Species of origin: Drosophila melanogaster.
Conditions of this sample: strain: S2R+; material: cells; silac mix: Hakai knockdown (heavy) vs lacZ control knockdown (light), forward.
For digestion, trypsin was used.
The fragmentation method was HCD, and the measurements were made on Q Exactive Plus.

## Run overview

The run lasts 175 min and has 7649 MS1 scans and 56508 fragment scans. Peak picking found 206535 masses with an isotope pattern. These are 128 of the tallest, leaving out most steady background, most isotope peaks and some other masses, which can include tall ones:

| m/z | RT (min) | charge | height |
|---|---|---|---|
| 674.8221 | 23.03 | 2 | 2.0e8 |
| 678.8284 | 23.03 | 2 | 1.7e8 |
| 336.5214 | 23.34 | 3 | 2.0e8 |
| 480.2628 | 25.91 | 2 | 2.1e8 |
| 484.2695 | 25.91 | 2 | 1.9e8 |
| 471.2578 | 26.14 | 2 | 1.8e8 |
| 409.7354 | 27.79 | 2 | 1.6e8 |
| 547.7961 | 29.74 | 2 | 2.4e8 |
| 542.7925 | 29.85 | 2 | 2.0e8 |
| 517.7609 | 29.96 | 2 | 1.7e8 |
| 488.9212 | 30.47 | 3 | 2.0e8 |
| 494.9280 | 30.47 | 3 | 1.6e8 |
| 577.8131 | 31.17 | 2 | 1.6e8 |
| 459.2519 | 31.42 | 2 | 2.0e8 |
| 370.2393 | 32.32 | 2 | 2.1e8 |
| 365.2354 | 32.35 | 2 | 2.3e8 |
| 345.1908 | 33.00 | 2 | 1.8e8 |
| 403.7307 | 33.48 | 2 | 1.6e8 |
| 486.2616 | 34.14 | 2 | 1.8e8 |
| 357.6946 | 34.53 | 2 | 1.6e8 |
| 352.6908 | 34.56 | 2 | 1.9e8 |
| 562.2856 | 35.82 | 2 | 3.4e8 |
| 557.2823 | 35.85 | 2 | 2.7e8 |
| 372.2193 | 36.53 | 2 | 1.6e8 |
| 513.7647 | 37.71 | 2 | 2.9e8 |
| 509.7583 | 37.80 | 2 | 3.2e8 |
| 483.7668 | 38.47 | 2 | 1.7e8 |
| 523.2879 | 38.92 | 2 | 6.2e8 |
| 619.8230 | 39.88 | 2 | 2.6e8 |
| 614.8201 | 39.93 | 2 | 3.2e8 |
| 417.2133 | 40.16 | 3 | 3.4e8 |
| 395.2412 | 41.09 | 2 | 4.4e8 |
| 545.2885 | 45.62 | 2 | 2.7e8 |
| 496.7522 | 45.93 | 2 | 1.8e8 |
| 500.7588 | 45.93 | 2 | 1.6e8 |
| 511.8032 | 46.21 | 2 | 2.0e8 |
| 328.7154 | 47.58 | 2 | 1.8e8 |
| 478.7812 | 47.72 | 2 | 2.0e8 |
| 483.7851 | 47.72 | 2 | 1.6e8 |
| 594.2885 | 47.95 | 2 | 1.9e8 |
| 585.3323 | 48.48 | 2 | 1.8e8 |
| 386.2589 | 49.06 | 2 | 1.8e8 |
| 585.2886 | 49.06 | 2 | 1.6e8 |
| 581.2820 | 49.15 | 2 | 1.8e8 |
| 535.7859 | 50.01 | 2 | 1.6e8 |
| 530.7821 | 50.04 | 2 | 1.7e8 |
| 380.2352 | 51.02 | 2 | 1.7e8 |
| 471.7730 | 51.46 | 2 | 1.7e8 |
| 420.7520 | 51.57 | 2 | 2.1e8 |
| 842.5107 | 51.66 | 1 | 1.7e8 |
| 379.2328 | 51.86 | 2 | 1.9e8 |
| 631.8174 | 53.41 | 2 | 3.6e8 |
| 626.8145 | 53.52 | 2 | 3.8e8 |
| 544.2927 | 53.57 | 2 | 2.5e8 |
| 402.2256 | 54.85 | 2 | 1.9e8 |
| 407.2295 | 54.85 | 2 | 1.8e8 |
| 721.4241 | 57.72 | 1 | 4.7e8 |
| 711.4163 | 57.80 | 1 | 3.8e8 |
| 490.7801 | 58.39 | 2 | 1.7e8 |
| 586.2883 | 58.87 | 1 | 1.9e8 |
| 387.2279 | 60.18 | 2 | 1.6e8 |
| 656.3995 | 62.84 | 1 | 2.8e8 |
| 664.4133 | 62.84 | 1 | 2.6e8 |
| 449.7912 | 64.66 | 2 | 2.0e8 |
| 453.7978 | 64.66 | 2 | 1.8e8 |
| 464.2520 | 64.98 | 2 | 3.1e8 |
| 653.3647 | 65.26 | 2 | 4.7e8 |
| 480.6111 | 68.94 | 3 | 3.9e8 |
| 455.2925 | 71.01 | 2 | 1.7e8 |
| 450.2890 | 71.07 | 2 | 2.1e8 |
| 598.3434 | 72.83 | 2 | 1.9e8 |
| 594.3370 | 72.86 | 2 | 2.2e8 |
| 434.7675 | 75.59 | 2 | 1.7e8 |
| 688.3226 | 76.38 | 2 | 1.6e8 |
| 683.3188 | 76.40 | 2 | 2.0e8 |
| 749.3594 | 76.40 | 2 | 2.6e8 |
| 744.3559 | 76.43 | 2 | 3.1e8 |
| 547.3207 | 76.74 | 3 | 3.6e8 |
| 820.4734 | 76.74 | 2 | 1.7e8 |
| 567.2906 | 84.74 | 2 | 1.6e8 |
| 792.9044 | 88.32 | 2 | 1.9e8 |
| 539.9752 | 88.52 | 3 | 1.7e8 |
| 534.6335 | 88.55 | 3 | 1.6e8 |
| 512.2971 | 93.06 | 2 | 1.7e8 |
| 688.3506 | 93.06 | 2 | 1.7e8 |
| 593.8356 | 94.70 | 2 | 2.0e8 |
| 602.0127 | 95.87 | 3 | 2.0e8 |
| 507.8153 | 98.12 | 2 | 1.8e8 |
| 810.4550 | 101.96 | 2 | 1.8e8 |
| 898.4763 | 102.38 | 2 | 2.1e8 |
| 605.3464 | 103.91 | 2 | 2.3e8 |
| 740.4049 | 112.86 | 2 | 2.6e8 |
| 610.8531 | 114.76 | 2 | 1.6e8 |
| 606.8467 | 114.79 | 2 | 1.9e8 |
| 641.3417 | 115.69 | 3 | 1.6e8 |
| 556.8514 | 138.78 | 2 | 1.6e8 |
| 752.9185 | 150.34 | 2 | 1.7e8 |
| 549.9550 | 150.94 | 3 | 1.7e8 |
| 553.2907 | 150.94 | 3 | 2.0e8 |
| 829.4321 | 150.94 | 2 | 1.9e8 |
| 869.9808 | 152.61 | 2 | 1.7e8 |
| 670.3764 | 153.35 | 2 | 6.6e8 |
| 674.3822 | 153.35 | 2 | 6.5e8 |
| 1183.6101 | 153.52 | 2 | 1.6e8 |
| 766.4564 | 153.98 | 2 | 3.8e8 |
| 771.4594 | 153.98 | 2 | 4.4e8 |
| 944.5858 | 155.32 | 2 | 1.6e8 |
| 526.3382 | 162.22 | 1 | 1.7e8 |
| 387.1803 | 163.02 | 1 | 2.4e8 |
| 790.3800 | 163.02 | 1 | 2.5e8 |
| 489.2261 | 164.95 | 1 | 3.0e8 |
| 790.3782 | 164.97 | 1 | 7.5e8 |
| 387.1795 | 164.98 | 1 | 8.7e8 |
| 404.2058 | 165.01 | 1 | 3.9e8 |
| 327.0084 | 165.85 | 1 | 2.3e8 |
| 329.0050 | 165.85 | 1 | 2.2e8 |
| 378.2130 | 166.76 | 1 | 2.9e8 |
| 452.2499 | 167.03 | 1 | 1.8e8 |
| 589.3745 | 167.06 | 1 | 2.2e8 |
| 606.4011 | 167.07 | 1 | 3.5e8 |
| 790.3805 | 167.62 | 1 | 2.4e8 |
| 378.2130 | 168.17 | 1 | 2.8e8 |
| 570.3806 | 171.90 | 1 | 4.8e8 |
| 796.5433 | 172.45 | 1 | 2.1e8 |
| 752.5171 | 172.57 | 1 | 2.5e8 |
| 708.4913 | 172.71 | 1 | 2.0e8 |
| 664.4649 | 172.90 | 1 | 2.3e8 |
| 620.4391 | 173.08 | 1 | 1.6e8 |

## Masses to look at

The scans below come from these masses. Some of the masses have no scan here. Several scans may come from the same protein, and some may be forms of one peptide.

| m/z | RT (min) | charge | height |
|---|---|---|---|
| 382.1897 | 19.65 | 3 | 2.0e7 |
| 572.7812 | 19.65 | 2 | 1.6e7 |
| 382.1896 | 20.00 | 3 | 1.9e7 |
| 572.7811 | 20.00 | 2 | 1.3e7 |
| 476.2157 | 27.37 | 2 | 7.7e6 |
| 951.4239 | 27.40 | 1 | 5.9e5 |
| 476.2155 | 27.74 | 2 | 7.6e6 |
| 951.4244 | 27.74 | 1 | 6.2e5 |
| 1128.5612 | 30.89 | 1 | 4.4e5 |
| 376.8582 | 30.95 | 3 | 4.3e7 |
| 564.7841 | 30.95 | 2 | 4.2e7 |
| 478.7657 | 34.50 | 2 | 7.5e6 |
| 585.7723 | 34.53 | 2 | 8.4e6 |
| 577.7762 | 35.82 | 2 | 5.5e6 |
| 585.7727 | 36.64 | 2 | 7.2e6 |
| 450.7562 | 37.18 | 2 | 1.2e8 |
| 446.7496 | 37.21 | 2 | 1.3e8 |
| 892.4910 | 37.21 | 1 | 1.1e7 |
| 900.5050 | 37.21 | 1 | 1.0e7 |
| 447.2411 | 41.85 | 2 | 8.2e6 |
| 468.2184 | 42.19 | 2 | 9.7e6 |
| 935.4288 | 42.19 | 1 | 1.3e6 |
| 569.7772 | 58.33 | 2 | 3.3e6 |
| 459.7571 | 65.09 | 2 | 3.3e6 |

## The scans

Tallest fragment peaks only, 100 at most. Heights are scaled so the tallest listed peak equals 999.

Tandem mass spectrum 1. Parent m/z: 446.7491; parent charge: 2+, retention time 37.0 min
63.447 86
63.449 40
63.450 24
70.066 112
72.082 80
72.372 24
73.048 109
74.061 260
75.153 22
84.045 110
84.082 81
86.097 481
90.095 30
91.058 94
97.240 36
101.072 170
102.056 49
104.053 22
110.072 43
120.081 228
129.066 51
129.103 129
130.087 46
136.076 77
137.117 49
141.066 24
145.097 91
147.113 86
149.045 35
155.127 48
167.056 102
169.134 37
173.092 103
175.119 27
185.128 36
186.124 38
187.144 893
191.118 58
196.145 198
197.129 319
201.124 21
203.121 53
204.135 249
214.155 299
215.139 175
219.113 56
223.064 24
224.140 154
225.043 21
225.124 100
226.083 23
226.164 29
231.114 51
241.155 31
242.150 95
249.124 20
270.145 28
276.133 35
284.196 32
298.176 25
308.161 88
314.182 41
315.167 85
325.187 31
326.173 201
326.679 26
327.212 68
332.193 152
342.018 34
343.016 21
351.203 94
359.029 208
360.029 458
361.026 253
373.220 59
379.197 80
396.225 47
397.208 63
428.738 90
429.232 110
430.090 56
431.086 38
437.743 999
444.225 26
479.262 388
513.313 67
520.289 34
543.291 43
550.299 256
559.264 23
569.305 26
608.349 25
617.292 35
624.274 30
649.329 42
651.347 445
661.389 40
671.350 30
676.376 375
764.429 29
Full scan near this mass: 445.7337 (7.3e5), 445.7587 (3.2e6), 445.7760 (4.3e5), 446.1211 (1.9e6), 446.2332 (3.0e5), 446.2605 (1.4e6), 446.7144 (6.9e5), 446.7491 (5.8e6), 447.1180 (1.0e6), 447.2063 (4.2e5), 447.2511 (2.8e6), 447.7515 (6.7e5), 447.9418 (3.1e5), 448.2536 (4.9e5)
Fragment annotation: 74.061 [T immonium], 84.045 [Q-NH3 immonium], 84.082 [K-NH3 immonium], 86.097 [L/I immonium], 101.072 [a1], 120.081 [F immonium], 129.103 [y1-H2O], 130.087 [y1-NH3], 145.097 [int(TA-CO)], 147.113 [y1], 173.092 [int(TA)], 186.124 [y2-H2O], 187.144 [int(LT-CO)], 191.118 [int(AF-CO)], 197.129 [int(LT-H2O)], 204.135 [y2], 214.155 [a2], 215.139 [int(LT)], 219.113 [int(AF)], 224.140 [b2-H2O], 225.124 [b2-NH3], 242.150 [b2], 276.133 [int(FQ)], 314.182 [y3-H2O], 315.167 [y3-NH3], 325.187 [b3-H2O], 332.193 [y3], 396.225 [b4-H2O], 397.208 [b4-NH3], 437.743 [prec-H2O++], 479.262 [y4], 543.291 [b5-H2O], 550.299 [y5], 651.347 [y6], 671.350 [b6-H2O], 764.429 [y7]
Candidates:
1. QLTAFQGK [high]
Source protein: Fimbrin (Fim, O61604)

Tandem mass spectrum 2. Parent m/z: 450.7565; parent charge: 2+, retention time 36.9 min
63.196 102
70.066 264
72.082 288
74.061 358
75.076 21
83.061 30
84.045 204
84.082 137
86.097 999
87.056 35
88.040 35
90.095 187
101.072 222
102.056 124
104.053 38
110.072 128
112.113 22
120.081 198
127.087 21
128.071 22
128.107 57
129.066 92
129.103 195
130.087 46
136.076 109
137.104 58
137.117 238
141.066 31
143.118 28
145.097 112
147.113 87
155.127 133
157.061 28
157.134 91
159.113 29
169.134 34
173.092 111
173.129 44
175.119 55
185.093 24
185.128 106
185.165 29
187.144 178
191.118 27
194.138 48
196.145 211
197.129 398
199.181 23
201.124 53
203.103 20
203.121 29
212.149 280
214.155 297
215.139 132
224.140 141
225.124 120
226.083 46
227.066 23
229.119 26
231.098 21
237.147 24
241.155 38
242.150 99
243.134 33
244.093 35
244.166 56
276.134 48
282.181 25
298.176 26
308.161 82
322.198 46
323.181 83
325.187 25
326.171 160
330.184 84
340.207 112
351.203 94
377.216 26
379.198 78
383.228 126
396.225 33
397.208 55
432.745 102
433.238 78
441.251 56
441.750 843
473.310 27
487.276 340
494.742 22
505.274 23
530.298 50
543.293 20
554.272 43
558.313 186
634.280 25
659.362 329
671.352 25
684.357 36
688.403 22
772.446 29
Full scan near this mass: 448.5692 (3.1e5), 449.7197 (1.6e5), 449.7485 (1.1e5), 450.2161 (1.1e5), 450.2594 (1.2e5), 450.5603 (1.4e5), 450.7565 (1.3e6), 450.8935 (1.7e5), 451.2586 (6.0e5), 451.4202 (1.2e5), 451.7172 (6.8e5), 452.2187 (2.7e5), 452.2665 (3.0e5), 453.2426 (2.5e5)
Compared with scan 1, this peptide measures about 8.01 Da heavier. The peaks in common include scan 1's b2. Shifted by that mass: that scan's y1 to 155.127, y2 to 212.149, y3 to 340.207, y4 to 487.276, y5 to 558.313.
Fragment annotation: 74.061 [T immonium], 84.045 [Q-NH3 immonium], 86.097 [L/I immonium], 101.072 [a1], 120.081 [F immonium], 137.117 [y1-H2O], 145.097 [int(TA-CO)], 155.127 [y1], 173.092 [int(TA)], 187.144 [int(LT-CO)], 194.138 [y2-H2O], 197.129 [int(LT-H2O)], 212.149 [y2], 214.155 [a2], 215.139 [int(LT)], 224.140 [b2-H2O], 225.124 [b2-NH3], 242.150 [b2], 276.134 [int(FQ)], 322.198 [y3-H2O], 323.181 [y3-NH3], 325.187 [b3-H2O], 326.171 [b3-NH3], 330.184 [y6++], 340.207 [y3], 396.225 [b4-H2O], 397.208 [b4-NH3], 441.750 [prec-H2O++], 487.276 [y4], 543.293 [b5-H2O], 558.313 [y5], 659.362 [y6], 671.352 [b6-H2O], 772.446 [y7]
Candidates:
1. QLTAFQGK[Label:13C(6)15N(2)] [high]
Source protein: Fimbrin (Fim, O61604)

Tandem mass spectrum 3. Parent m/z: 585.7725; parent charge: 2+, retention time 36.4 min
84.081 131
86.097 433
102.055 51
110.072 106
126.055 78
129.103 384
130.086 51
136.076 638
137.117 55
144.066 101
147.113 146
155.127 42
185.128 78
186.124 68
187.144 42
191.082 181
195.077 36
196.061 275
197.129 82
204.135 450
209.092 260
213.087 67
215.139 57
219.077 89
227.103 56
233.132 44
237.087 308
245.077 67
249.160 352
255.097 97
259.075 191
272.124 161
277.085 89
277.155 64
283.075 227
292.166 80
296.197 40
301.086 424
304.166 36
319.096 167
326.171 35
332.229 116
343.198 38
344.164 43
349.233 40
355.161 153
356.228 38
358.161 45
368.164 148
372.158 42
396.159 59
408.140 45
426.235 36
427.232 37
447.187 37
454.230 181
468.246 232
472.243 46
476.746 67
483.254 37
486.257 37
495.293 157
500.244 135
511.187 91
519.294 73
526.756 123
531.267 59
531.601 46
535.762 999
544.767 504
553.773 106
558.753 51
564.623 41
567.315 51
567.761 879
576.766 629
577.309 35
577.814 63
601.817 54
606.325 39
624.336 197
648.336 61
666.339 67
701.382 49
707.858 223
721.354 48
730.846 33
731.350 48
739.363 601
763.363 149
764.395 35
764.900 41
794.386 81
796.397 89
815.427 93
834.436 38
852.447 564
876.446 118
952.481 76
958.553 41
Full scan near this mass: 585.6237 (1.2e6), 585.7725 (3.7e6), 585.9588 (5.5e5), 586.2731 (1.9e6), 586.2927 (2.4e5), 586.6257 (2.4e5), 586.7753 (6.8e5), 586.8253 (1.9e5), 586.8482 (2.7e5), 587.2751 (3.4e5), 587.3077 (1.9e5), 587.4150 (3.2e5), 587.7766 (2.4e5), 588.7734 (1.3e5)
Fragment annotation: 84.081 [K-NH3 immonium], 86.097 [L/I immonium], 102.055 [E immonium], 129.103 [y1-H2O], 130.086 [y1-NH3], 136.076 [Y immonium], 144.066 [a1], 147.113 [y1], 186.124 [y2-H2O], 204.135 [y2], 255.097 [b2-CH4SO], 301.086 [b2-H2O], 319.096 [b2], 332.229 [y3], 358.161 [int(IDE)], 408.140 [int(DEY)], 468.246 [y8-CH4SO++], 495.293 [y4], 500.244 [y8++], 553.773 [prec-CH4SO++], 576.766 [prec-H2O++], 606.325 [y5-H2O], 624.336 [y5], 721.354 [y6-H2O], 739.363 [y6], 834.436 [y7-H2O], 852.447 [y7]
Candidates:
1. [Acetyl]-EM[Oxidation]IDEYKGK [fairly high]
Source protein: Fimbrin (Fim, O61604)

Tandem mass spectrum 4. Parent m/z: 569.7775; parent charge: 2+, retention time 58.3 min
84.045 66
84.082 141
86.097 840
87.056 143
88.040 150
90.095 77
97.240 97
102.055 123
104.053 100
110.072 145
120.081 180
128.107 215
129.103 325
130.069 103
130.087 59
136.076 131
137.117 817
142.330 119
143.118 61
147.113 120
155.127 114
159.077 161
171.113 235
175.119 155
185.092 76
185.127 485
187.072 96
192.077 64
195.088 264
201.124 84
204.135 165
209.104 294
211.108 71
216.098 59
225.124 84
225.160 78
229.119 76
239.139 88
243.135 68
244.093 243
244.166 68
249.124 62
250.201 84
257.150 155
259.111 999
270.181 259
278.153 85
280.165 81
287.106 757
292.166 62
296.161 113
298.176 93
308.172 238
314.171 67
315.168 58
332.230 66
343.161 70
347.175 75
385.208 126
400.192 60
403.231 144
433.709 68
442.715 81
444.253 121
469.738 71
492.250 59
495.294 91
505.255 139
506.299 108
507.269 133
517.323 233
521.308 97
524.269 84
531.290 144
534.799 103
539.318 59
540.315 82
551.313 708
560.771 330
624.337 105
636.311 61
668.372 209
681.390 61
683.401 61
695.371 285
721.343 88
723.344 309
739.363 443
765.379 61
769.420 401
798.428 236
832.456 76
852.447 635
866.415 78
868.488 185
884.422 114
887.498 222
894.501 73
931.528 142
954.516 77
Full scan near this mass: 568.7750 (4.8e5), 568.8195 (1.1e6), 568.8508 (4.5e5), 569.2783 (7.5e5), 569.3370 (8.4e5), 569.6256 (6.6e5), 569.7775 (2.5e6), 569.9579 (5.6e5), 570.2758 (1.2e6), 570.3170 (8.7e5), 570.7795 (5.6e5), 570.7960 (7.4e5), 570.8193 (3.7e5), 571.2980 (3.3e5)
Compared with scan 3, this peptide measures about 31.99 Da lighter. The peaks in common include that scan's y1, y2, y3, y4, y5, y6 and y7. Shifted by that mass: that scan's b2 to 287.106.
Fragment annotation: 84.045 [E-H2O immonium], 84.082 [K-NH3 immonium], 86.097 [L/I immonium], 88.040 [D immonium], 102.055 [E immonium], 104.053 [M immonium], 129.103 [y1-H2O], 130.087 [y1-NH3], 136.076 [Y immonium], 147.113 [y1], 204.135 [y2], 259.111 [a2], 287.106 [b2], 332.230 [y3], 400.192 [b3], 492.250 [y8++], 495.294 [y4], 560.771 [prec-H2O++], 624.337 [y5], 739.363 [y6], 852.447 [y7]
Candidates:
1. [Delta:H(2)C(2)]-EMIDEYKGK [fairly high]
Source protein: Fimbrin (Fim, O61604)

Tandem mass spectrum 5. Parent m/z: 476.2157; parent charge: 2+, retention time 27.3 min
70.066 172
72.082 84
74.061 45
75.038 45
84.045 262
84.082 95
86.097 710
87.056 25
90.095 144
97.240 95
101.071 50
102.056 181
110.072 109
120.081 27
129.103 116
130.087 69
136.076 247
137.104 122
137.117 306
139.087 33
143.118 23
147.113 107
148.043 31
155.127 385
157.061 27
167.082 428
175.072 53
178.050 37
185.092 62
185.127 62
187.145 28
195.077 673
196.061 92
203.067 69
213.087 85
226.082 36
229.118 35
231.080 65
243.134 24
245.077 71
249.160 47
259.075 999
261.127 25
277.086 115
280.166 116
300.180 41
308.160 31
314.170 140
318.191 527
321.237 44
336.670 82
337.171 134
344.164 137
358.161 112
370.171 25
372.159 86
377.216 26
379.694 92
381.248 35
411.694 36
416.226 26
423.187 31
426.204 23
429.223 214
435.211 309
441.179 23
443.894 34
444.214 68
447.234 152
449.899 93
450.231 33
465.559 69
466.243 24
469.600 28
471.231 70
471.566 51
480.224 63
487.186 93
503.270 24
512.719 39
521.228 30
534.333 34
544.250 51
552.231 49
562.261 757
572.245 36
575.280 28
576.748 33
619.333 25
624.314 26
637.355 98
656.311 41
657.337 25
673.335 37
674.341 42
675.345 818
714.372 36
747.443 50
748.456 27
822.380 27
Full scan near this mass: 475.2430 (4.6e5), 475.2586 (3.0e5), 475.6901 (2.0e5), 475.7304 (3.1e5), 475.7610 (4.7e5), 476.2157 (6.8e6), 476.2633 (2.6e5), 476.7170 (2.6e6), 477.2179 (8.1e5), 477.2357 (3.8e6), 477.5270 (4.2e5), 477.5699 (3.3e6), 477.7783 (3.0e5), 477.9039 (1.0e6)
Fragment annotation: 84.045 [E-H2O immonium], 86.097 [L/I immonium], 102.056 [a1], 136.076 [Y immonium], 137.117 [y1-H2O], 155.127 [y1], 213.087 [b2-CH4SO], 229.118 [int(ID)], 245.077 [int(DE)], 259.075 [b2-H2O], 261.127 [int(M[Oxidation]I)], 277.086 [b2], 300.180 [y2-H2O], 318.191 [y2], 358.161 [int(IDE)], 372.159 [b3-H2O], 379.694 [y6-CH4SO++], 411.694 [y6++], 429.223 [y3-H2O], 444.214 [prec-CH4SO++], 447.234 [y3], 487.186 [b4-H2O], 521.228 [int(IDEY)], 544.250 [y4-H2O], 562.261 [y4], 657.337 [y5-H2O], 675.345 [y5], 822.380 [y6]
Candidates:
1. EM[Oxidation]IDEYK[Label:13C(6)15N(2)] [high]
Source protein: Fimbrin (Fim, O61604)

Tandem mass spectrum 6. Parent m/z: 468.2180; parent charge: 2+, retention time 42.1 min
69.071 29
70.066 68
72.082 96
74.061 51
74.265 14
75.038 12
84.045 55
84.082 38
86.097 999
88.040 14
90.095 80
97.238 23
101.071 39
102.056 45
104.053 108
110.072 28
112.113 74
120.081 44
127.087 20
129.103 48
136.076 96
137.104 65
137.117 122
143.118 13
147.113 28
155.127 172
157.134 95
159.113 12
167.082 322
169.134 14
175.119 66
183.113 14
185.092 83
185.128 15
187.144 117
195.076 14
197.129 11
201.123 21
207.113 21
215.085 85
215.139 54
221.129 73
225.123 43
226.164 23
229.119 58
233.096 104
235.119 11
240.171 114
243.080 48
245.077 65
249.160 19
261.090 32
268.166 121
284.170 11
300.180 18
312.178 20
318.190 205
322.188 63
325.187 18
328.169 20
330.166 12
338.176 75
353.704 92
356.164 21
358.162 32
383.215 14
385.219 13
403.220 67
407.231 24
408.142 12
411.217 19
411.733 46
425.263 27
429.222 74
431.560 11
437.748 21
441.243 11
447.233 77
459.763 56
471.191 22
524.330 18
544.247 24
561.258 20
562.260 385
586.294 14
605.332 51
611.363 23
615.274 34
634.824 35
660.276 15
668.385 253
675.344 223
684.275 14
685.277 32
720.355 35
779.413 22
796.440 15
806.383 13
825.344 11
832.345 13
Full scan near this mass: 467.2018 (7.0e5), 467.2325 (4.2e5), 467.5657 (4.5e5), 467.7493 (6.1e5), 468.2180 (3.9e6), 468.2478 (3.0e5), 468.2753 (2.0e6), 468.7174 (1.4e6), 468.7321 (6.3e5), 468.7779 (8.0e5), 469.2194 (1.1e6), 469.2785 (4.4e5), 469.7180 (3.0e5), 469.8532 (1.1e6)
Relative to scan 5, this peptide measures about 16.00 Da lighter. The peaks in common include scan 5's y1, y2, y3, y4 and y5. Shifted by that mass: that scan's b2 to 261.090, y6 to 806.383.
Fragment annotation: 84.045 [E-H2O immonium], 86.097 [L/I immonium], 88.040 [D immonium], 102.056 [a1], 104.053 [M immonium], 136.076 [Y immonium], 137.117 [y1-H2O], 155.127 [y1], 201.123 [int(ID-CO)], 229.119 [int(ID)], 233.096 [a2], 243.080 [b2-H2O], 245.077 [int(DE)], 261.090 [b2], 300.180 [y2-H2O], 318.190 [y2], 338.176 [y5++], 356.164 [b3-H2O], 358.162 [int(IDE)], 408.142 [int(DEY)], 429.222 [y3-H2O], 447.233 [y3], 471.191 [b4-H2O], 544.247 [y4-H2O], 562.260 [y4], 675.344 [y5], 806.383 [y6]
Candidates:
1. EMIDEYK[Label:13C(6)15N(2)] [high]
Source protein: Fimbrin (Fim, O61604)

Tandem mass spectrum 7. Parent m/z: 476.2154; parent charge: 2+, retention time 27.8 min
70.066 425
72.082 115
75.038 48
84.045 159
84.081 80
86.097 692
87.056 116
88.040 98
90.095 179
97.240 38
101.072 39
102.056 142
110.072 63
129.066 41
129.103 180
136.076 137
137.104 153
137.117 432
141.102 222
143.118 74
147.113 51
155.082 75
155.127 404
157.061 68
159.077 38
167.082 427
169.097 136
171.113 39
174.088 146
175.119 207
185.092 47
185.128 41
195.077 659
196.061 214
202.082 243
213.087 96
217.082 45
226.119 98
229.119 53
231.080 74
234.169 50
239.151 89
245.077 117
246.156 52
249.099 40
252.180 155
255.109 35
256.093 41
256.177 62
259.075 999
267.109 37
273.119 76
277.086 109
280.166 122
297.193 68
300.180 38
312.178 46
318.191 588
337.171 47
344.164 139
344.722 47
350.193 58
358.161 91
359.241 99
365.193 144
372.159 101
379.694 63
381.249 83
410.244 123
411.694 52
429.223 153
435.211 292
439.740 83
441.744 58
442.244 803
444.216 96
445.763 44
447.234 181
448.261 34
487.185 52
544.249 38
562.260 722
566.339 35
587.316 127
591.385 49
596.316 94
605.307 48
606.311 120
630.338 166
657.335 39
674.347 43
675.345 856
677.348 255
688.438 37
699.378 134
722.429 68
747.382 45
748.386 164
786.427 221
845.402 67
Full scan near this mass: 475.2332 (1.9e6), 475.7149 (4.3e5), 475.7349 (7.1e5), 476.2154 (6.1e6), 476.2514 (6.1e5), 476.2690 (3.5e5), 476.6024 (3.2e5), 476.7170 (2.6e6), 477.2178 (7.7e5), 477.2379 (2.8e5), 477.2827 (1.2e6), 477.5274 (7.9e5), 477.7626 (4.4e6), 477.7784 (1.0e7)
Same precursor as scan 5 and at about the same time. Recurring here: that scan's b2, y1, y2, y3, y4, y5 and y6++.
Fragment annotation: 84.045 [E-H2O immonium], 86.097 [L/I immonium], 88.040 [D immonium], 102.056 [a1], 136.076 [Y immonium], 137.117 [y1-H2O], 155.127 [y1], 213.087 [b2-CH4SO], 259.075 [b2-H2O], 273.119 [y4-NH3++], 277.086 [b2], 300.180 [y2-H2O], 318.191 [y2], 358.161 [int(IDE)], 372.159 [b3-H2O], 379.694 [y6-CH4SO++], 411.694 [y6++], 429.223 [y3-H2O], 444.216 [prec-CH4SO++], 447.234 [y3], 487.185 [b4-H2O], 544.249 [y4-H2O], 562.260 [y4], 657.335 [y5-H2O], 675.345 [y5]
Candidates:
1. EM[Oxidation]IDEYK[Label:13C(6)15N(2)] [high]
Source protein: Fimbrin (Fim, O61604)

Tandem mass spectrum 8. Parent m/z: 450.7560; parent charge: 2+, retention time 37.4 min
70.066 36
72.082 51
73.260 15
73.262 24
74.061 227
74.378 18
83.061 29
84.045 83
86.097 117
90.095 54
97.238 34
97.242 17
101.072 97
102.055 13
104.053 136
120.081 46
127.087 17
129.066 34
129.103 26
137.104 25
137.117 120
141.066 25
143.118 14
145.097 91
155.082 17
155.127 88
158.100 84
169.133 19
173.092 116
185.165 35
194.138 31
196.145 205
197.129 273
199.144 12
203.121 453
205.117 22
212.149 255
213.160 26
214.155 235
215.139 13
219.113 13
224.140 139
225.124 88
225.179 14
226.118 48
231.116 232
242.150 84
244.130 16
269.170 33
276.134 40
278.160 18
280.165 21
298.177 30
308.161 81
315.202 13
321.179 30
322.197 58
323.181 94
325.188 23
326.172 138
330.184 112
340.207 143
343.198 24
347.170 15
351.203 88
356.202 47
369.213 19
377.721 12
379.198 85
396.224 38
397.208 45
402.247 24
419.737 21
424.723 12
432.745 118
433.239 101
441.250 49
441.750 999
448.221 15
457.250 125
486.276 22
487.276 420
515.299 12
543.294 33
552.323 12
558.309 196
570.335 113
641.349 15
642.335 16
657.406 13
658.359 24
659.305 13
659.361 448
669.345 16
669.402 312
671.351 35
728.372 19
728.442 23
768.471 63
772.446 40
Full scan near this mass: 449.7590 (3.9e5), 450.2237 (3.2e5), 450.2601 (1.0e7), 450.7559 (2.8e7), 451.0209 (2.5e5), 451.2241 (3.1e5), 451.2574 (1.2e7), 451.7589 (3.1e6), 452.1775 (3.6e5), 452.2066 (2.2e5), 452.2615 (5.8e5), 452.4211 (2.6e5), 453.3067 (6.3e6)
Same precursor as scan 2 and at about the same time. Shared peaks include scan 2's y1, y2, y3, y4, y5, y6, y6++ and y7.
Fragment annotation: 74.061 [T immonium], 84.045 [Q-NH3 immonium], 86.097 [L/I immonium], 101.072 [a1], 120.081 [F immonium], 137.117 [y1-H2O], 145.097 [int(TA-CO)], 155.082 [int(TA-H2O)], 155.127 [y1], 173.092 [int(TA)], 194.138 [y2-H2O], 197.129 [int(LT-H2O)], 212.149 [y2], 214.155 [a2], 215.139 [int(LT)], 219.113 [int(AF)], 224.140 [b2-H2O], 225.124 [b2-NH3], 242.150 [b2], 276.134 [int(FQ)], 315.202 [a3], 321.179 [y6-H2O++], 322.197 [y3-H2O], 323.181 [y3-NH3], 325.188 [b3-H2O], 326.172 [b3-NH3], 330.184 [y6++], 340.207 [y3], 343.198 [b3], 347.170 [int(AFQ)], 377.721 [y7-H2O++], 396.224 [b4-H2O], 397.208 [b4-NH3], 441.750 [prec-H2O++], 448.221 [int(TAFQ)], 487.276 [y4], 543.294 [b5-H2O], 558.309 [y5], 641.349 [y6-H2O], 642.335 [y6-NH3], 659.361 [y6], 671.351 [b6-H2O], 728.372 [b7-H2O], 772.446 [y7]
Candidates:
1. QLTAFQGK[Label:13C(6)15N(2)] [high]
Source protein: Fimbrin (Fim, O61604)

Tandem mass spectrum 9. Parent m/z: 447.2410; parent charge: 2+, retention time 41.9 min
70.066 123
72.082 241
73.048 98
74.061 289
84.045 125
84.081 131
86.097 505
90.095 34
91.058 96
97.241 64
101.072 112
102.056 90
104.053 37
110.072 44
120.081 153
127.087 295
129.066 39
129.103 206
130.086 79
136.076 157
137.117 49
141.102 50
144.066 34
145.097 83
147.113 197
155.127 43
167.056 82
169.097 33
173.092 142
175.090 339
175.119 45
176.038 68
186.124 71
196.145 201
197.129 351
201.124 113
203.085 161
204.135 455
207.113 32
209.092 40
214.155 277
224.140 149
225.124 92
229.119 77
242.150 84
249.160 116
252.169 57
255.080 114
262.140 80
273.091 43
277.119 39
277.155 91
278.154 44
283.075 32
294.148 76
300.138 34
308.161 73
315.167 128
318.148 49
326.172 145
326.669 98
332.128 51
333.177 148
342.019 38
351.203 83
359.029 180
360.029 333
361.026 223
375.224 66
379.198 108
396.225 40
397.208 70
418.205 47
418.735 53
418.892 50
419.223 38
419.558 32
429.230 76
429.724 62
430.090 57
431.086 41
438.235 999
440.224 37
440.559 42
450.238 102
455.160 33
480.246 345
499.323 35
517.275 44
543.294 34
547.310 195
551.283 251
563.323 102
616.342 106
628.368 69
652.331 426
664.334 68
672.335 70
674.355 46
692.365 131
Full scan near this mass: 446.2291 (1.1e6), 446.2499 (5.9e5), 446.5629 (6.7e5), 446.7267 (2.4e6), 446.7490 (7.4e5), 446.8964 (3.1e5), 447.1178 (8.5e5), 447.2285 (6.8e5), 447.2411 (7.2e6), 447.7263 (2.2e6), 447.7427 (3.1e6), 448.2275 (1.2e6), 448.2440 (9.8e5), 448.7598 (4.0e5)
Compared with scan 1, the neutral mass is about 0.98 Da heavier. The peaks in common include scan 1's b2, y1 and y2. Shifted by that mass: that scan's y3 to 333.177, y4 to 480.246, y5 to 551.283, y6 to 652.331.
Fragment annotation: 74.061 [T immonium], 84.045 [Q-NH3 immonium], 84.081 [K-NH3 immonium], 86.097 [L/I immonium], 101.072 [a1], 120.081 [F immonium], 129.103 [y1-H2O], 130.086 [y1-NH3], 147.113 [y1], 186.124 [y2-H2O], 204.135 [y2], 214.155 [a2], 224.140 [b2-H2O], 225.124 [b2-NH3], 242.150 [b2], 315.167 [y3-H2O], 326.172 [b3-NH3], 326.669 [y6++], 333.177 [y3], 396.225 [b4-H2O], 397.208 [b4-NH3], 438.235 [prec-H2O++], 480.246 [y4], 543.294 [b5-H2O], 551.283 [y5], 652.331 [y6], 672.335 [b6-H2O]
Candidates:
1. QLTAFQ[Deamidated]GK [high]
Source protein: Fimbrin (Fim, O61604)

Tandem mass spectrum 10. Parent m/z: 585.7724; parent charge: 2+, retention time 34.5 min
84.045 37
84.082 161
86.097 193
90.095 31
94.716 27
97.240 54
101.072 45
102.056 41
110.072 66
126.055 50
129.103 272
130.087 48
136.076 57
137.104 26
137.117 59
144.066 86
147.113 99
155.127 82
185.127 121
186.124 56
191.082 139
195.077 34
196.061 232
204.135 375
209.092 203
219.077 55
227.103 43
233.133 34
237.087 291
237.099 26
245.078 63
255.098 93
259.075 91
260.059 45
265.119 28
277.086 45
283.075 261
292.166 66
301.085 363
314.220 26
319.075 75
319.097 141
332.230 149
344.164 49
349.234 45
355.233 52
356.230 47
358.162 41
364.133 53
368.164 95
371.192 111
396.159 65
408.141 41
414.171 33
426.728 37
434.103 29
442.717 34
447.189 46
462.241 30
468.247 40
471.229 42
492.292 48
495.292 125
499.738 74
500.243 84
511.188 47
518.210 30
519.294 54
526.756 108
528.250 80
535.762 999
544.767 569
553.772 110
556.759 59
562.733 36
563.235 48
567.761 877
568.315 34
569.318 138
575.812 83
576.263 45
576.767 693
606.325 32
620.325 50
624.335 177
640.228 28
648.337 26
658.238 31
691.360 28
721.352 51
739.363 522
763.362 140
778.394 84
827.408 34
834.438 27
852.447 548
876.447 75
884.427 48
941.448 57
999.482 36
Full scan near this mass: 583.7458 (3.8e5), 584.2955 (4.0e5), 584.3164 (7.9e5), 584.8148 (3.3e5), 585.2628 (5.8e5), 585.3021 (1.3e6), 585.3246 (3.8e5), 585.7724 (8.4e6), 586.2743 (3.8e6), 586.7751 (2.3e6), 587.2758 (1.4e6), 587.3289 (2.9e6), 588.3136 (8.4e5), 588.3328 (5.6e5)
The same precursor as scan 3, but 2 min earlier. The peaks in common include that scan's y1, y2, y3, y4, y5, y6, y7 and y8++.
Fragment annotation: 84.045 [E-H2O immonium], 84.082 [K-NH3 immonium], 86.097 [L/I immonium], 102.056 [E immonium], 129.103 [y1-H2O], 130.087 [y1-NH3], 136.076 [Y immonium], 144.066 [a1], 147.113 [y1], 186.124 [y2-H2O], 204.135 [y2], 255.098 [b2-CH4SO], 301.085 [b2-H2O], 314.220 [y3-H2O], 319.097 [b2], 332.230 [y3], 358.162 [int(IDE)], 408.141 [int(DEY)], 414.171 [b3-H2O], 426.728 [y7++], 468.247 [y8-CH4SO++], 495.292 [y4], 500.243 [y8++], 553.772 [prec-CH4SO++], 576.767 [prec-H2O++], 606.325 [y5-H2O], 624.335 [y5], 658.238 [b5-H2O], 721.352 [y6-H2O], 739.363 [y6], 834.438 [y7-H2O], 852.447 [y7], 999.482 [y8]
Candidates:
1. [Acetyl]-EM[Oxidation]IDEYKGK [fairly high]
Source protein: Fimbrin (Fim, O61604)

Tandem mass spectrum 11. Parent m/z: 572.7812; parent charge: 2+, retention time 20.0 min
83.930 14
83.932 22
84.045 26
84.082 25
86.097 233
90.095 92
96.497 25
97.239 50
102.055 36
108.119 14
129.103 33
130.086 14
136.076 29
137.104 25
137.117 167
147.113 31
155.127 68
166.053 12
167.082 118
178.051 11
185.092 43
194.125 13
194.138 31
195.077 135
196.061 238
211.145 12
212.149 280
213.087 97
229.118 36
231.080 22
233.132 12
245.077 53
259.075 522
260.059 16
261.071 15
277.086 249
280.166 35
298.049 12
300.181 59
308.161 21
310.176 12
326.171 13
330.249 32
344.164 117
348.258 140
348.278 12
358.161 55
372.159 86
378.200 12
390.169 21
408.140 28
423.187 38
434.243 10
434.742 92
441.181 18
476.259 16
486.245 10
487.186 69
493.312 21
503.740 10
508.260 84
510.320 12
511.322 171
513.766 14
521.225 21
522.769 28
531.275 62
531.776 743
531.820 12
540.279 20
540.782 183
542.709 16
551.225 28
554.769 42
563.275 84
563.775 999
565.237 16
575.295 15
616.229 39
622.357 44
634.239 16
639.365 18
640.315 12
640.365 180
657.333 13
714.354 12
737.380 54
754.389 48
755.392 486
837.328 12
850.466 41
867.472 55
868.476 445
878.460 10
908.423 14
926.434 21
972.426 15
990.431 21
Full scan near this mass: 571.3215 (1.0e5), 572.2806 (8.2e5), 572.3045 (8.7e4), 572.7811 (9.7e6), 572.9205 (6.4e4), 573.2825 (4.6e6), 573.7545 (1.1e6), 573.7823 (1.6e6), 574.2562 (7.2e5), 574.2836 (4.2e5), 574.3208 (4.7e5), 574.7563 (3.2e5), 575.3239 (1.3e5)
Relative to scan 5, the neutral mass is about 193.13 Da heavier. The peaks in common include that scan's b2 and y1. Shifted by that mass, divided by the ion's charge: scan 5's y2 to 511.322 (y4 here), y3 to 640.365 (y5 here), y4 to 755.392 (y6 here), y5 to 868.476 (y7 here), y6++ to 508.260 (y8++ here).
Fragment annotation: 84.045 [E-H2O immonium], 86.097 [L/I immonium], 102.055 [a1], 136.076 [Y immonium], 137.117 [y1-H2O], 155.127 [y1], 194.138 [y2-H2O], 212.149 [y2], 213.087 [b2-CH4SO], 229.118 [int(ID)], 245.077 [int(DE)], 259.075 [b2-H2O], 277.086 [b2], 300.181 [int(YK[Label:13C(6)15N(2)])], 326.171 [b3-CH4SO], 330.249 [y3-H2O], 348.258 [y3], 358.161 [int(IDE)], 372.159 [b3-H2O], 378.200 [y6++], 390.169 [b3], 408.140 [int(DEY)], 434.742 [y7++], 476.259 [y8-CH4SO++], 486.245 [int(EYK[Label:13C(6)15N(2)]G)], 487.186 [b4-H2O], 493.312 [y4-H2O], 508.260 [y8++], 511.322 [y4], 521.225 [int(IDEY)], 540.782 [prec-CH4SO++], 563.775 [prec-H2O++], 616.229 [b5-H2O], 622.357 [y5-H2O], 634.239 [b5], 640.365 [y5], 737.380 [y6-H2O], 755.392 [y6], 850.466 [y7-H2O], 868.476 [y7], 926.434 [b8-CH4SO], 972.426 [b8-H2O], 990.431 [b8]
Candidates:
1. EM[Oxidation]IDEYK[Label:13C(6)15N(2)]GK[Label:13C(6)15N(2)] [high]
Source protein: Fimbrin (Fim, O61604)

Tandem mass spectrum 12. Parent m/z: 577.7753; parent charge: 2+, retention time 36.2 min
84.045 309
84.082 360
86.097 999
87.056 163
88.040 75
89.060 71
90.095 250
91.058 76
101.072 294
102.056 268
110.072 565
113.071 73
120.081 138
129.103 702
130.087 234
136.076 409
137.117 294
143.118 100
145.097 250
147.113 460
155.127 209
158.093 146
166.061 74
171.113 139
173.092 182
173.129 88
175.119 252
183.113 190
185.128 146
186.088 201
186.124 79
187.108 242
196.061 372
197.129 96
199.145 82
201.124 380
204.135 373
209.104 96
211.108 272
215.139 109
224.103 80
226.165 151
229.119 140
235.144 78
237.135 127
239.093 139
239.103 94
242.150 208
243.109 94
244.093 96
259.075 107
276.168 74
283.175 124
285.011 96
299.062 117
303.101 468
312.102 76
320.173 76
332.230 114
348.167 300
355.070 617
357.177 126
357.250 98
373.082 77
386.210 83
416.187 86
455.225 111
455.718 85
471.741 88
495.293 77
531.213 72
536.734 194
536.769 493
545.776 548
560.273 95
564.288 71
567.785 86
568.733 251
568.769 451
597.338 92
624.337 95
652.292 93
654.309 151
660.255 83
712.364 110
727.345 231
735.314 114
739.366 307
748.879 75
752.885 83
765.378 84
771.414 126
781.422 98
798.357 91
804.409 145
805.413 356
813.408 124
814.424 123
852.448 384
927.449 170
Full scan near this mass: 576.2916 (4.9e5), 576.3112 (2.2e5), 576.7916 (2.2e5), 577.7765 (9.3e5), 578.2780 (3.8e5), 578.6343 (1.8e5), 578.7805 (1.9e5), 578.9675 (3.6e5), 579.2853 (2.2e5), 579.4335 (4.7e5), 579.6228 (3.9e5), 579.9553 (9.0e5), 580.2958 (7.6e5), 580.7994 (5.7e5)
Relative to scan 10, the neutral mass is about 15.99 Da lighter. Shared peaks include that scan's y1, y2, y3, y4, y5, y6 and y7. Shifted by that mass: scan 10's b2 to 303.101.
Fragment annotation: 84.045 [E-H2O immonium], 84.082 [K-NH3 immonium], 86.097 [L/I immonium], 88.040 [D immonium], 102.056 [E immonium], 129.103 [y1-H2O], 130.087 [y1-NH3], 136.076 [Y immonium], 147.113 [y1], 186.124 [y2-H2O], 187.108 [y2-NH3], 204.135 [y2], 303.101 [b2], 332.230 [y3], 416.187 [b3], 495.293 [y4], 531.213 [b4], 568.769 [prec-H2O++], 624.337 [y5], 660.255 [b5], 739.366 [y6], 852.448 [y7]
Candidates:
1. [Acetyl]-EMIDEYKGK [fairly high]
Source protein: Fimbrin (Fim, O61604)

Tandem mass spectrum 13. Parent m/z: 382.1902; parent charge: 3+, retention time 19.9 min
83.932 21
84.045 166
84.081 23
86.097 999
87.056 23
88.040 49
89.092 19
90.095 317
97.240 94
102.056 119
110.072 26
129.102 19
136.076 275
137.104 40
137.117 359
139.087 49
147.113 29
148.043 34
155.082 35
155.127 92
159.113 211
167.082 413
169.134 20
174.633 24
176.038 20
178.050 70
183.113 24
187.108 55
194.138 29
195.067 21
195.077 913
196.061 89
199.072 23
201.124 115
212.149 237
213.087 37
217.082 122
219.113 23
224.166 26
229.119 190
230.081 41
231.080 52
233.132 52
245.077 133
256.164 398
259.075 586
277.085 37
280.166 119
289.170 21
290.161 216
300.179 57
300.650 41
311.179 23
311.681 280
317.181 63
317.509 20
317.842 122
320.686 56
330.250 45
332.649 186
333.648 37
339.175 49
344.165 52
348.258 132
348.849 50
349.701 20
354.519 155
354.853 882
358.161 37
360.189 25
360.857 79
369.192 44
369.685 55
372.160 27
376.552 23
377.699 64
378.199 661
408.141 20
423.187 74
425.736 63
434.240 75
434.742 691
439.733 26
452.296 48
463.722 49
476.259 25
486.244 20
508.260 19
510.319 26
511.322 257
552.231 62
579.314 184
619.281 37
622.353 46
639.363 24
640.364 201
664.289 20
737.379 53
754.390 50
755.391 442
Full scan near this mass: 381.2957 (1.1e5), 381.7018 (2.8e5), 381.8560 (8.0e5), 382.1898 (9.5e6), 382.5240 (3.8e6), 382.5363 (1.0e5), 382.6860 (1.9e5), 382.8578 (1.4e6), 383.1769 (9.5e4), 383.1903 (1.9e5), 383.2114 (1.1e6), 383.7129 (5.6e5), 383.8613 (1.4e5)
The same neutral mass as scan 11, at another charge and at about the same time. Recurring here: that scan's y2, y3, y4, y5, y6, y6++, y7++ and y8++.
Fragment annotation: 84.045 [E-H2O immonium], 86.097 [L/I immonium], 88.040 [D immonium], 102.056 [a1], 136.076 [Y immonium], 137.117 [y1-H2O], 155.127 [y1], 174.633 [y3++], 194.138 [y2-H2O], 201.124 [int(ID-CO)], 212.149 [y2], 213.087 [b2-CH4SO], 217.082 [int(DE-CO)], 229.119 [int(ID)], 245.077 [int(DE)], 256.164 [y4++], 259.075 [b2-H2O], 277.085 [b2], 300.179 [int(YK[Label:13C(6)15N(2)])], 311.681 [y5-H2O++], 320.686 [y5++], 330.250 [y3-H2O], 339.175 [y8+++], 348.258 [y3], 358.161 [int(IDE)], 360.857 [prec-CH4SO+++], 369.192 [y6-H2O++], 369.685 [y6-NH3++], 372.160 [b3-H2O], 378.199 [y6++], 408.141 [int(DEY)], 425.736 [y7-H2O++], 434.742 [y7++], 476.259 [y8-CH4SO++], 486.244 [int(EYK[Label:13C(6)15N(2)]G)], 508.260 [y8++], 511.322 [y4], 622.353 [y5-H2O], 640.364 [y5], 737.379 [y6-H2O], 755.391 [y6]
Candidates:
1. EM[Oxidation]IDEYK[Label:13C(6)15N(2)]GK[Label:13C(6)15N(2)] [high]
Source protein: Fimbrin (Fim, O61604)

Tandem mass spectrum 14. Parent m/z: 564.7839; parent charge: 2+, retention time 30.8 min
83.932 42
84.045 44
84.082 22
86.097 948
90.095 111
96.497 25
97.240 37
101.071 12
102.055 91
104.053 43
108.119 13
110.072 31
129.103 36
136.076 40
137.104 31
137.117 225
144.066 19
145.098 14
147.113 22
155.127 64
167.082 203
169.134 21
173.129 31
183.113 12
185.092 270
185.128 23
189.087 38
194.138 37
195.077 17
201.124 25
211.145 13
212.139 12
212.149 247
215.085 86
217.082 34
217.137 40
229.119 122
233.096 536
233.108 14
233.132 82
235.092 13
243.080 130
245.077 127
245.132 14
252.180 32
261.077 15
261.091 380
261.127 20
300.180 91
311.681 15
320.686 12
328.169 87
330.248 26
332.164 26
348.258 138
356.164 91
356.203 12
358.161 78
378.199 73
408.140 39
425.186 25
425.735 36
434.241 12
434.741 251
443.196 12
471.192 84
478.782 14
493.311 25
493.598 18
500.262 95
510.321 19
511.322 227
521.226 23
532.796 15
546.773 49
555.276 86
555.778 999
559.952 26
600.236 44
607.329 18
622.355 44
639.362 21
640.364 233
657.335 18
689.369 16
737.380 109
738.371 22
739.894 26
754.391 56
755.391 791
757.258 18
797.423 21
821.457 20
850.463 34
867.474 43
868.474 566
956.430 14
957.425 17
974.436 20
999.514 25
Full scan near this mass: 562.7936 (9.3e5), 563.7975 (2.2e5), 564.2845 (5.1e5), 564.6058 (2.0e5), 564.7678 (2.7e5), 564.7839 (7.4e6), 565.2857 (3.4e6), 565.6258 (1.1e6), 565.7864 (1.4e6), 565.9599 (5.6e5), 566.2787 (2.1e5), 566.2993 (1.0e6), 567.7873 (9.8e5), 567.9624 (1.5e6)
Relative to scan 11, the neutral mass is about 15.99 Da lighter. Recurring here: that scan's y2, y3, y4, y5, y6, y6++, y7 and y7++. Shifted by that mass, divided by the ion's charge: that scan's b2 to 261.091, b8 to 974.436, y8++ to 500.262.
Fragment annotation: 84.045 [E-H2O immonium], 86.097 [L/I immonium], 102.055 [a1], 104.053 [M immonium], 136.076 [Y immonium], 137.117 [y1-H2O], 155.127 [y1], 194.138 [y2-H2O], 201.124 [int(ID-CO)], 212.149 [y2], 217.082 [int(DE-CO)], 217.137 [int(MI-CO)], 229.119 [int(ID)], 233.096 [a2], 243.080 [b2-H2O], 245.077 [int(DE)], 245.132 [int(MI)], 261.091 [b2], 300.180 [int(YK[Label:13C(6)15N(2)])], 311.681 [y5-H2O++], 320.686 [y5++], 330.248 [y3-H2O], 348.258 [y3], 356.164 [b3-H2O], 358.161 [int(IDE)], 378.199 [y6++], 408.140 [int(DEY)], 425.735 [y7-H2O++], 434.741 [y7++], 471.192 [b4-H2O], 493.311 [y4-H2O], 500.262 [y8++], 511.322 [y4], 521.226 [int(IDEY)], 555.778 [prec-H2O++], 600.236 [b5-H2O], 622.355 [y5-H2O], 640.364 [y5], 737.380 [y6-H2O], 738.371 [y6-NH3], 755.391 [y6], 850.463 [y7-H2O], 868.474 [y7], 956.430 [b8-H2O], 974.436 [b8], 999.514 [y8]
Candidates:
1. EMIDEYK[Label:13C(6)15N(2)]GK[Label:13C(6)15N(2)] [high]
Source protein: Fimbrin (Fim, O61604)

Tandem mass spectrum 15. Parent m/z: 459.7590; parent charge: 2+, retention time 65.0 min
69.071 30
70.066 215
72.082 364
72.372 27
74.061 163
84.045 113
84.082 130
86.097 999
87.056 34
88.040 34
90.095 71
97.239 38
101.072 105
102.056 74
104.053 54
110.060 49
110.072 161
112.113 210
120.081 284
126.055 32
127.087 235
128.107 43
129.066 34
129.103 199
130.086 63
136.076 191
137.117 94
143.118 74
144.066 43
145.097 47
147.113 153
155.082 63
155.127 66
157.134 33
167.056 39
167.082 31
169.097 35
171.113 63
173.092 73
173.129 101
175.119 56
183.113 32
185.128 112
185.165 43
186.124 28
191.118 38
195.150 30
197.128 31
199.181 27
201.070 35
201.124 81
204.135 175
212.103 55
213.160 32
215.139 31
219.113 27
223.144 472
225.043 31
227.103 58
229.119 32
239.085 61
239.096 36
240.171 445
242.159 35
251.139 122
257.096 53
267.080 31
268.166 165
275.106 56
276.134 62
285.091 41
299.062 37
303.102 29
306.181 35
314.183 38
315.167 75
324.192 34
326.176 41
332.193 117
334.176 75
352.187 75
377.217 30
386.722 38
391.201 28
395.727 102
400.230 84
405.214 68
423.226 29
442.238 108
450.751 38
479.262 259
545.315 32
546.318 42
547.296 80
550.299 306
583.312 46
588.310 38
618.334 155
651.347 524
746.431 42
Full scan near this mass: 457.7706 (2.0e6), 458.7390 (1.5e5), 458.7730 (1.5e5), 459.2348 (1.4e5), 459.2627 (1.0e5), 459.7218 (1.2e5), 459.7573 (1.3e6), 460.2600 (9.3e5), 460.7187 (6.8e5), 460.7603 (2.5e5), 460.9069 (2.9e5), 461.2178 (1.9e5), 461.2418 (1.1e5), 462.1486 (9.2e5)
Compared with scan 1, this peptide measures about 26.02 Da heavier. The peaks in common include scan 1's y1, y2, y3, y4, y5 and y6. Moved by the same mass: that scan's b2 to 268.166.
Fragment annotation: 74.061 [T immonium], 84.045 [Q-NH3 immonium], 84.082 [K-NH3 immonium], 86.097 [L/I immonium], 101.072 [Q immonium], 120.081 [F immonium], 127.087 [a1], 129.103 [y1-H2O], 130.086 [y1-NH3], 145.097 [int(TA-CO)], 147.113 [y1], 155.082 [b1], 173.092 [int(TA)], 186.124 [y2-H2O], 191.118 [int(AF-CO)], 197.128 [int(LT-H2O)], 204.135 [y2], 215.139 [int(LT)], 219.113 [int(AF)], 240.171 [a2], 251.139 [b2-NH3], 268.166 [b2], 276.134 [int(FQ)], 314.183 [y3-H2O], 315.167 [y3-NH3], 326.176 [y6++], 332.193 [y3], 352.187 [b3-NH3], 423.226 [b4-NH3], 450.751 [prec-H2O++], 479.262 [y4], 550.299 [y5], 651.347 [y6]
Candidates:
1. [Delta:H(2)C(2)]-QLTAFQGK [medium]
Source protein: Fimbrin (Fim, O61604), if the peptide is right

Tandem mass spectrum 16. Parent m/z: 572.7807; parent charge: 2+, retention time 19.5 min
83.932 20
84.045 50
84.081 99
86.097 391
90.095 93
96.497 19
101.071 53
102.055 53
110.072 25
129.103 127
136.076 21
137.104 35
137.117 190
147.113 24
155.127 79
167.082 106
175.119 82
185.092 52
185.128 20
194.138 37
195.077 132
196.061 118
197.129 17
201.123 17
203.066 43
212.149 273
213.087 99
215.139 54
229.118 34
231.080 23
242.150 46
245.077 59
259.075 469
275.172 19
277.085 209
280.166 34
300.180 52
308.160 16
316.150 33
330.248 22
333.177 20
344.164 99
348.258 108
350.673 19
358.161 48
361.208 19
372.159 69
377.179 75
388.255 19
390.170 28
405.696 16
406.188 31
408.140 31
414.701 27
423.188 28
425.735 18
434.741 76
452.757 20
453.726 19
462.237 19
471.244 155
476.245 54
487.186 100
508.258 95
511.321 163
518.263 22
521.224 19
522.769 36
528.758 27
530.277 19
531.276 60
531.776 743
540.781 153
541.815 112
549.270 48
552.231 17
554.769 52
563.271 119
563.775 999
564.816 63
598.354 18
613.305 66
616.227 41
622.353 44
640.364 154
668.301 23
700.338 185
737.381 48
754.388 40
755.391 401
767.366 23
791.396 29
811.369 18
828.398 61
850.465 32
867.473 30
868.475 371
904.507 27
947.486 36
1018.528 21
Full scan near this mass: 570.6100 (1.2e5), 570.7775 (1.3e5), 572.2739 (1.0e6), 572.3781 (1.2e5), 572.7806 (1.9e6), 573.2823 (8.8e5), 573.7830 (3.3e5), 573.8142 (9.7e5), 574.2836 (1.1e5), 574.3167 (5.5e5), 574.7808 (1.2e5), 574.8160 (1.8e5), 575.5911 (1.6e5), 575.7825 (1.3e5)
Same precursor as scan 11 and at about the same time. The peaks in common include that scan's y2, y3, y4, y5, y6, y7, y7++ and y8++.
Fragment annotation: 84.045 [E-H2O immonium], 86.097 [L/I immonium], 102.055 [a1], 136.076 [Y immonium], 137.117 [y1-H2O], 155.127 [y1], 194.138 [y2-H2O], 201.123 [int(ID-CO)], 212.149 [y2], 213.087 [b2-CH4SO], 229.118 [int(ID)], 245.077 [int(DE)], 259.075 [b2-H2O], 277.085 [b2], 300.180 [int(YK[Label:13C(6)15N(2)])], 330.248 [y3-H2O], 348.258 [y3], 358.161 [int(IDE)], 372.159 [b3-H2O], 390.170 [b3], 408.140 [int(DEY)], 425.735 [y7-H2O++], 434.741 [y7++], 487.186 [b4-H2O], 508.258 [y8++], 511.321 [y4], 521.224 [int(IDEY)], 540.781 [prec-CH4SO++], 563.775 [prec-H2O++], 616.227 [b5-H2O], 622.353 [y5-H2O], 640.364 [y5], 737.381 [y6-H2O], 755.391 [y6], 850.465 [y7-H2O], 868.475 [y7]
Candidates:
1. EM[Oxidation]IDEYK[Label:13C(6)15N(2)]GK[Label:13C(6)15N(2)] [high]
Source protein: Fimbrin (Fim, O61604)

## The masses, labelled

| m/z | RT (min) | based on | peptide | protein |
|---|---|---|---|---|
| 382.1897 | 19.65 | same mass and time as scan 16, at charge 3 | EM[Oxidation]IDEYK[Label:13C(6)15N(2)]GK[Label:13C(6)15N(2)] | Fim |
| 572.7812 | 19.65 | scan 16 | EM[Oxidation]IDEYK[Label:13C(6)15N(2)]GK[Label:13C(6)15N(2)] | Fim |
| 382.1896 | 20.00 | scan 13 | EM[Oxidation]IDEYK[Label:13C(6)15N(2)]GK[Label:13C(6)15N(2)] | Fim |
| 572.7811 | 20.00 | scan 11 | EM[Oxidation]IDEYK[Label:13C(6)15N(2)]GK[Label:13C(6)15N(2)] | Fim |
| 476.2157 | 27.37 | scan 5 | EM[Oxidation]IDEYK[Label:13C(6)15N(2)] | Fim |
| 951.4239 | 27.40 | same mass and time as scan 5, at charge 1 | EM[Oxidation]IDEYK[Label:13C(6)15N(2)] | Fim |
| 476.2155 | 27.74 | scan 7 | EM[Oxidation]IDEYK[Label:13C(6)15N(2)] | Fim |
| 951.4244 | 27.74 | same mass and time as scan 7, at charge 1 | EM[Oxidation]IDEYK[Label:13C(6)15N(2)] | Fim |
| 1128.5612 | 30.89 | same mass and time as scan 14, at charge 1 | EMIDEYK[Label:13C(6)15N(2)]GK[Label:13C(6)15N(2)] | Fim |
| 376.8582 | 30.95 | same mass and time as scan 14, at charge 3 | EMIDEYK[Label:13C(6)15N(2)]GK[Label:13C(6)15N(2)] | Fim |
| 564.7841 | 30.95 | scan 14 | EMIDEYK[Label:13C(6)15N(2)]GK[Label:13C(6)15N(2)] | Fim |
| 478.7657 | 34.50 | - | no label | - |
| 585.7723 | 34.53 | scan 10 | [Acetyl]-EM[Oxidation]IDEYKGK | Fim |
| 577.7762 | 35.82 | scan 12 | [Acetyl]-EMIDEYKGK | Fim |
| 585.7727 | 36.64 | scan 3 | [Acetyl]-EM[Oxidation]IDEYKGK | Fim |
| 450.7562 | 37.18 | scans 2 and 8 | QLTAFQGK[Label:13C(6)15N(2)] | Fim |
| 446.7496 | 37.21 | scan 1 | QLTAFQGK | Fim |
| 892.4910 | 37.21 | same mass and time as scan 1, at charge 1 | QLTAFQGK | Fim |
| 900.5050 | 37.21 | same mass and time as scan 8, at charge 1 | QLTAFQGK[Label:13C(6)15N(2)] | Fim |
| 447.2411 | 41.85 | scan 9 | QLTAFQ[Deamidated]GK | Fim |
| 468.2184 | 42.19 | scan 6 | EMIDEYK[Label:13C(6)15N(2)] | Fim |
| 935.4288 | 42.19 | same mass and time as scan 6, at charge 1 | EMIDEYK[Label:13C(6)15N(2)] | Fim |
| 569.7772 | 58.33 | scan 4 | [Delta:H(2)C(2)]-EMIDEYKGK | Fim |
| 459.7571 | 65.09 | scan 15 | [Delta:H(2)C(2)]-QLTAFQGK (uncertain) | Fim, if the peptide is right |

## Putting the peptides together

- Scans 1, 2, 3, 4, 5, 6, 7, 8, 9, 10, 11, 12, 13, 14 and 16: 3 peptides of Fimbrin (Fim, O61604). These scans cover residues 57-73 of its 640 residues. Scan 15 may belong here too.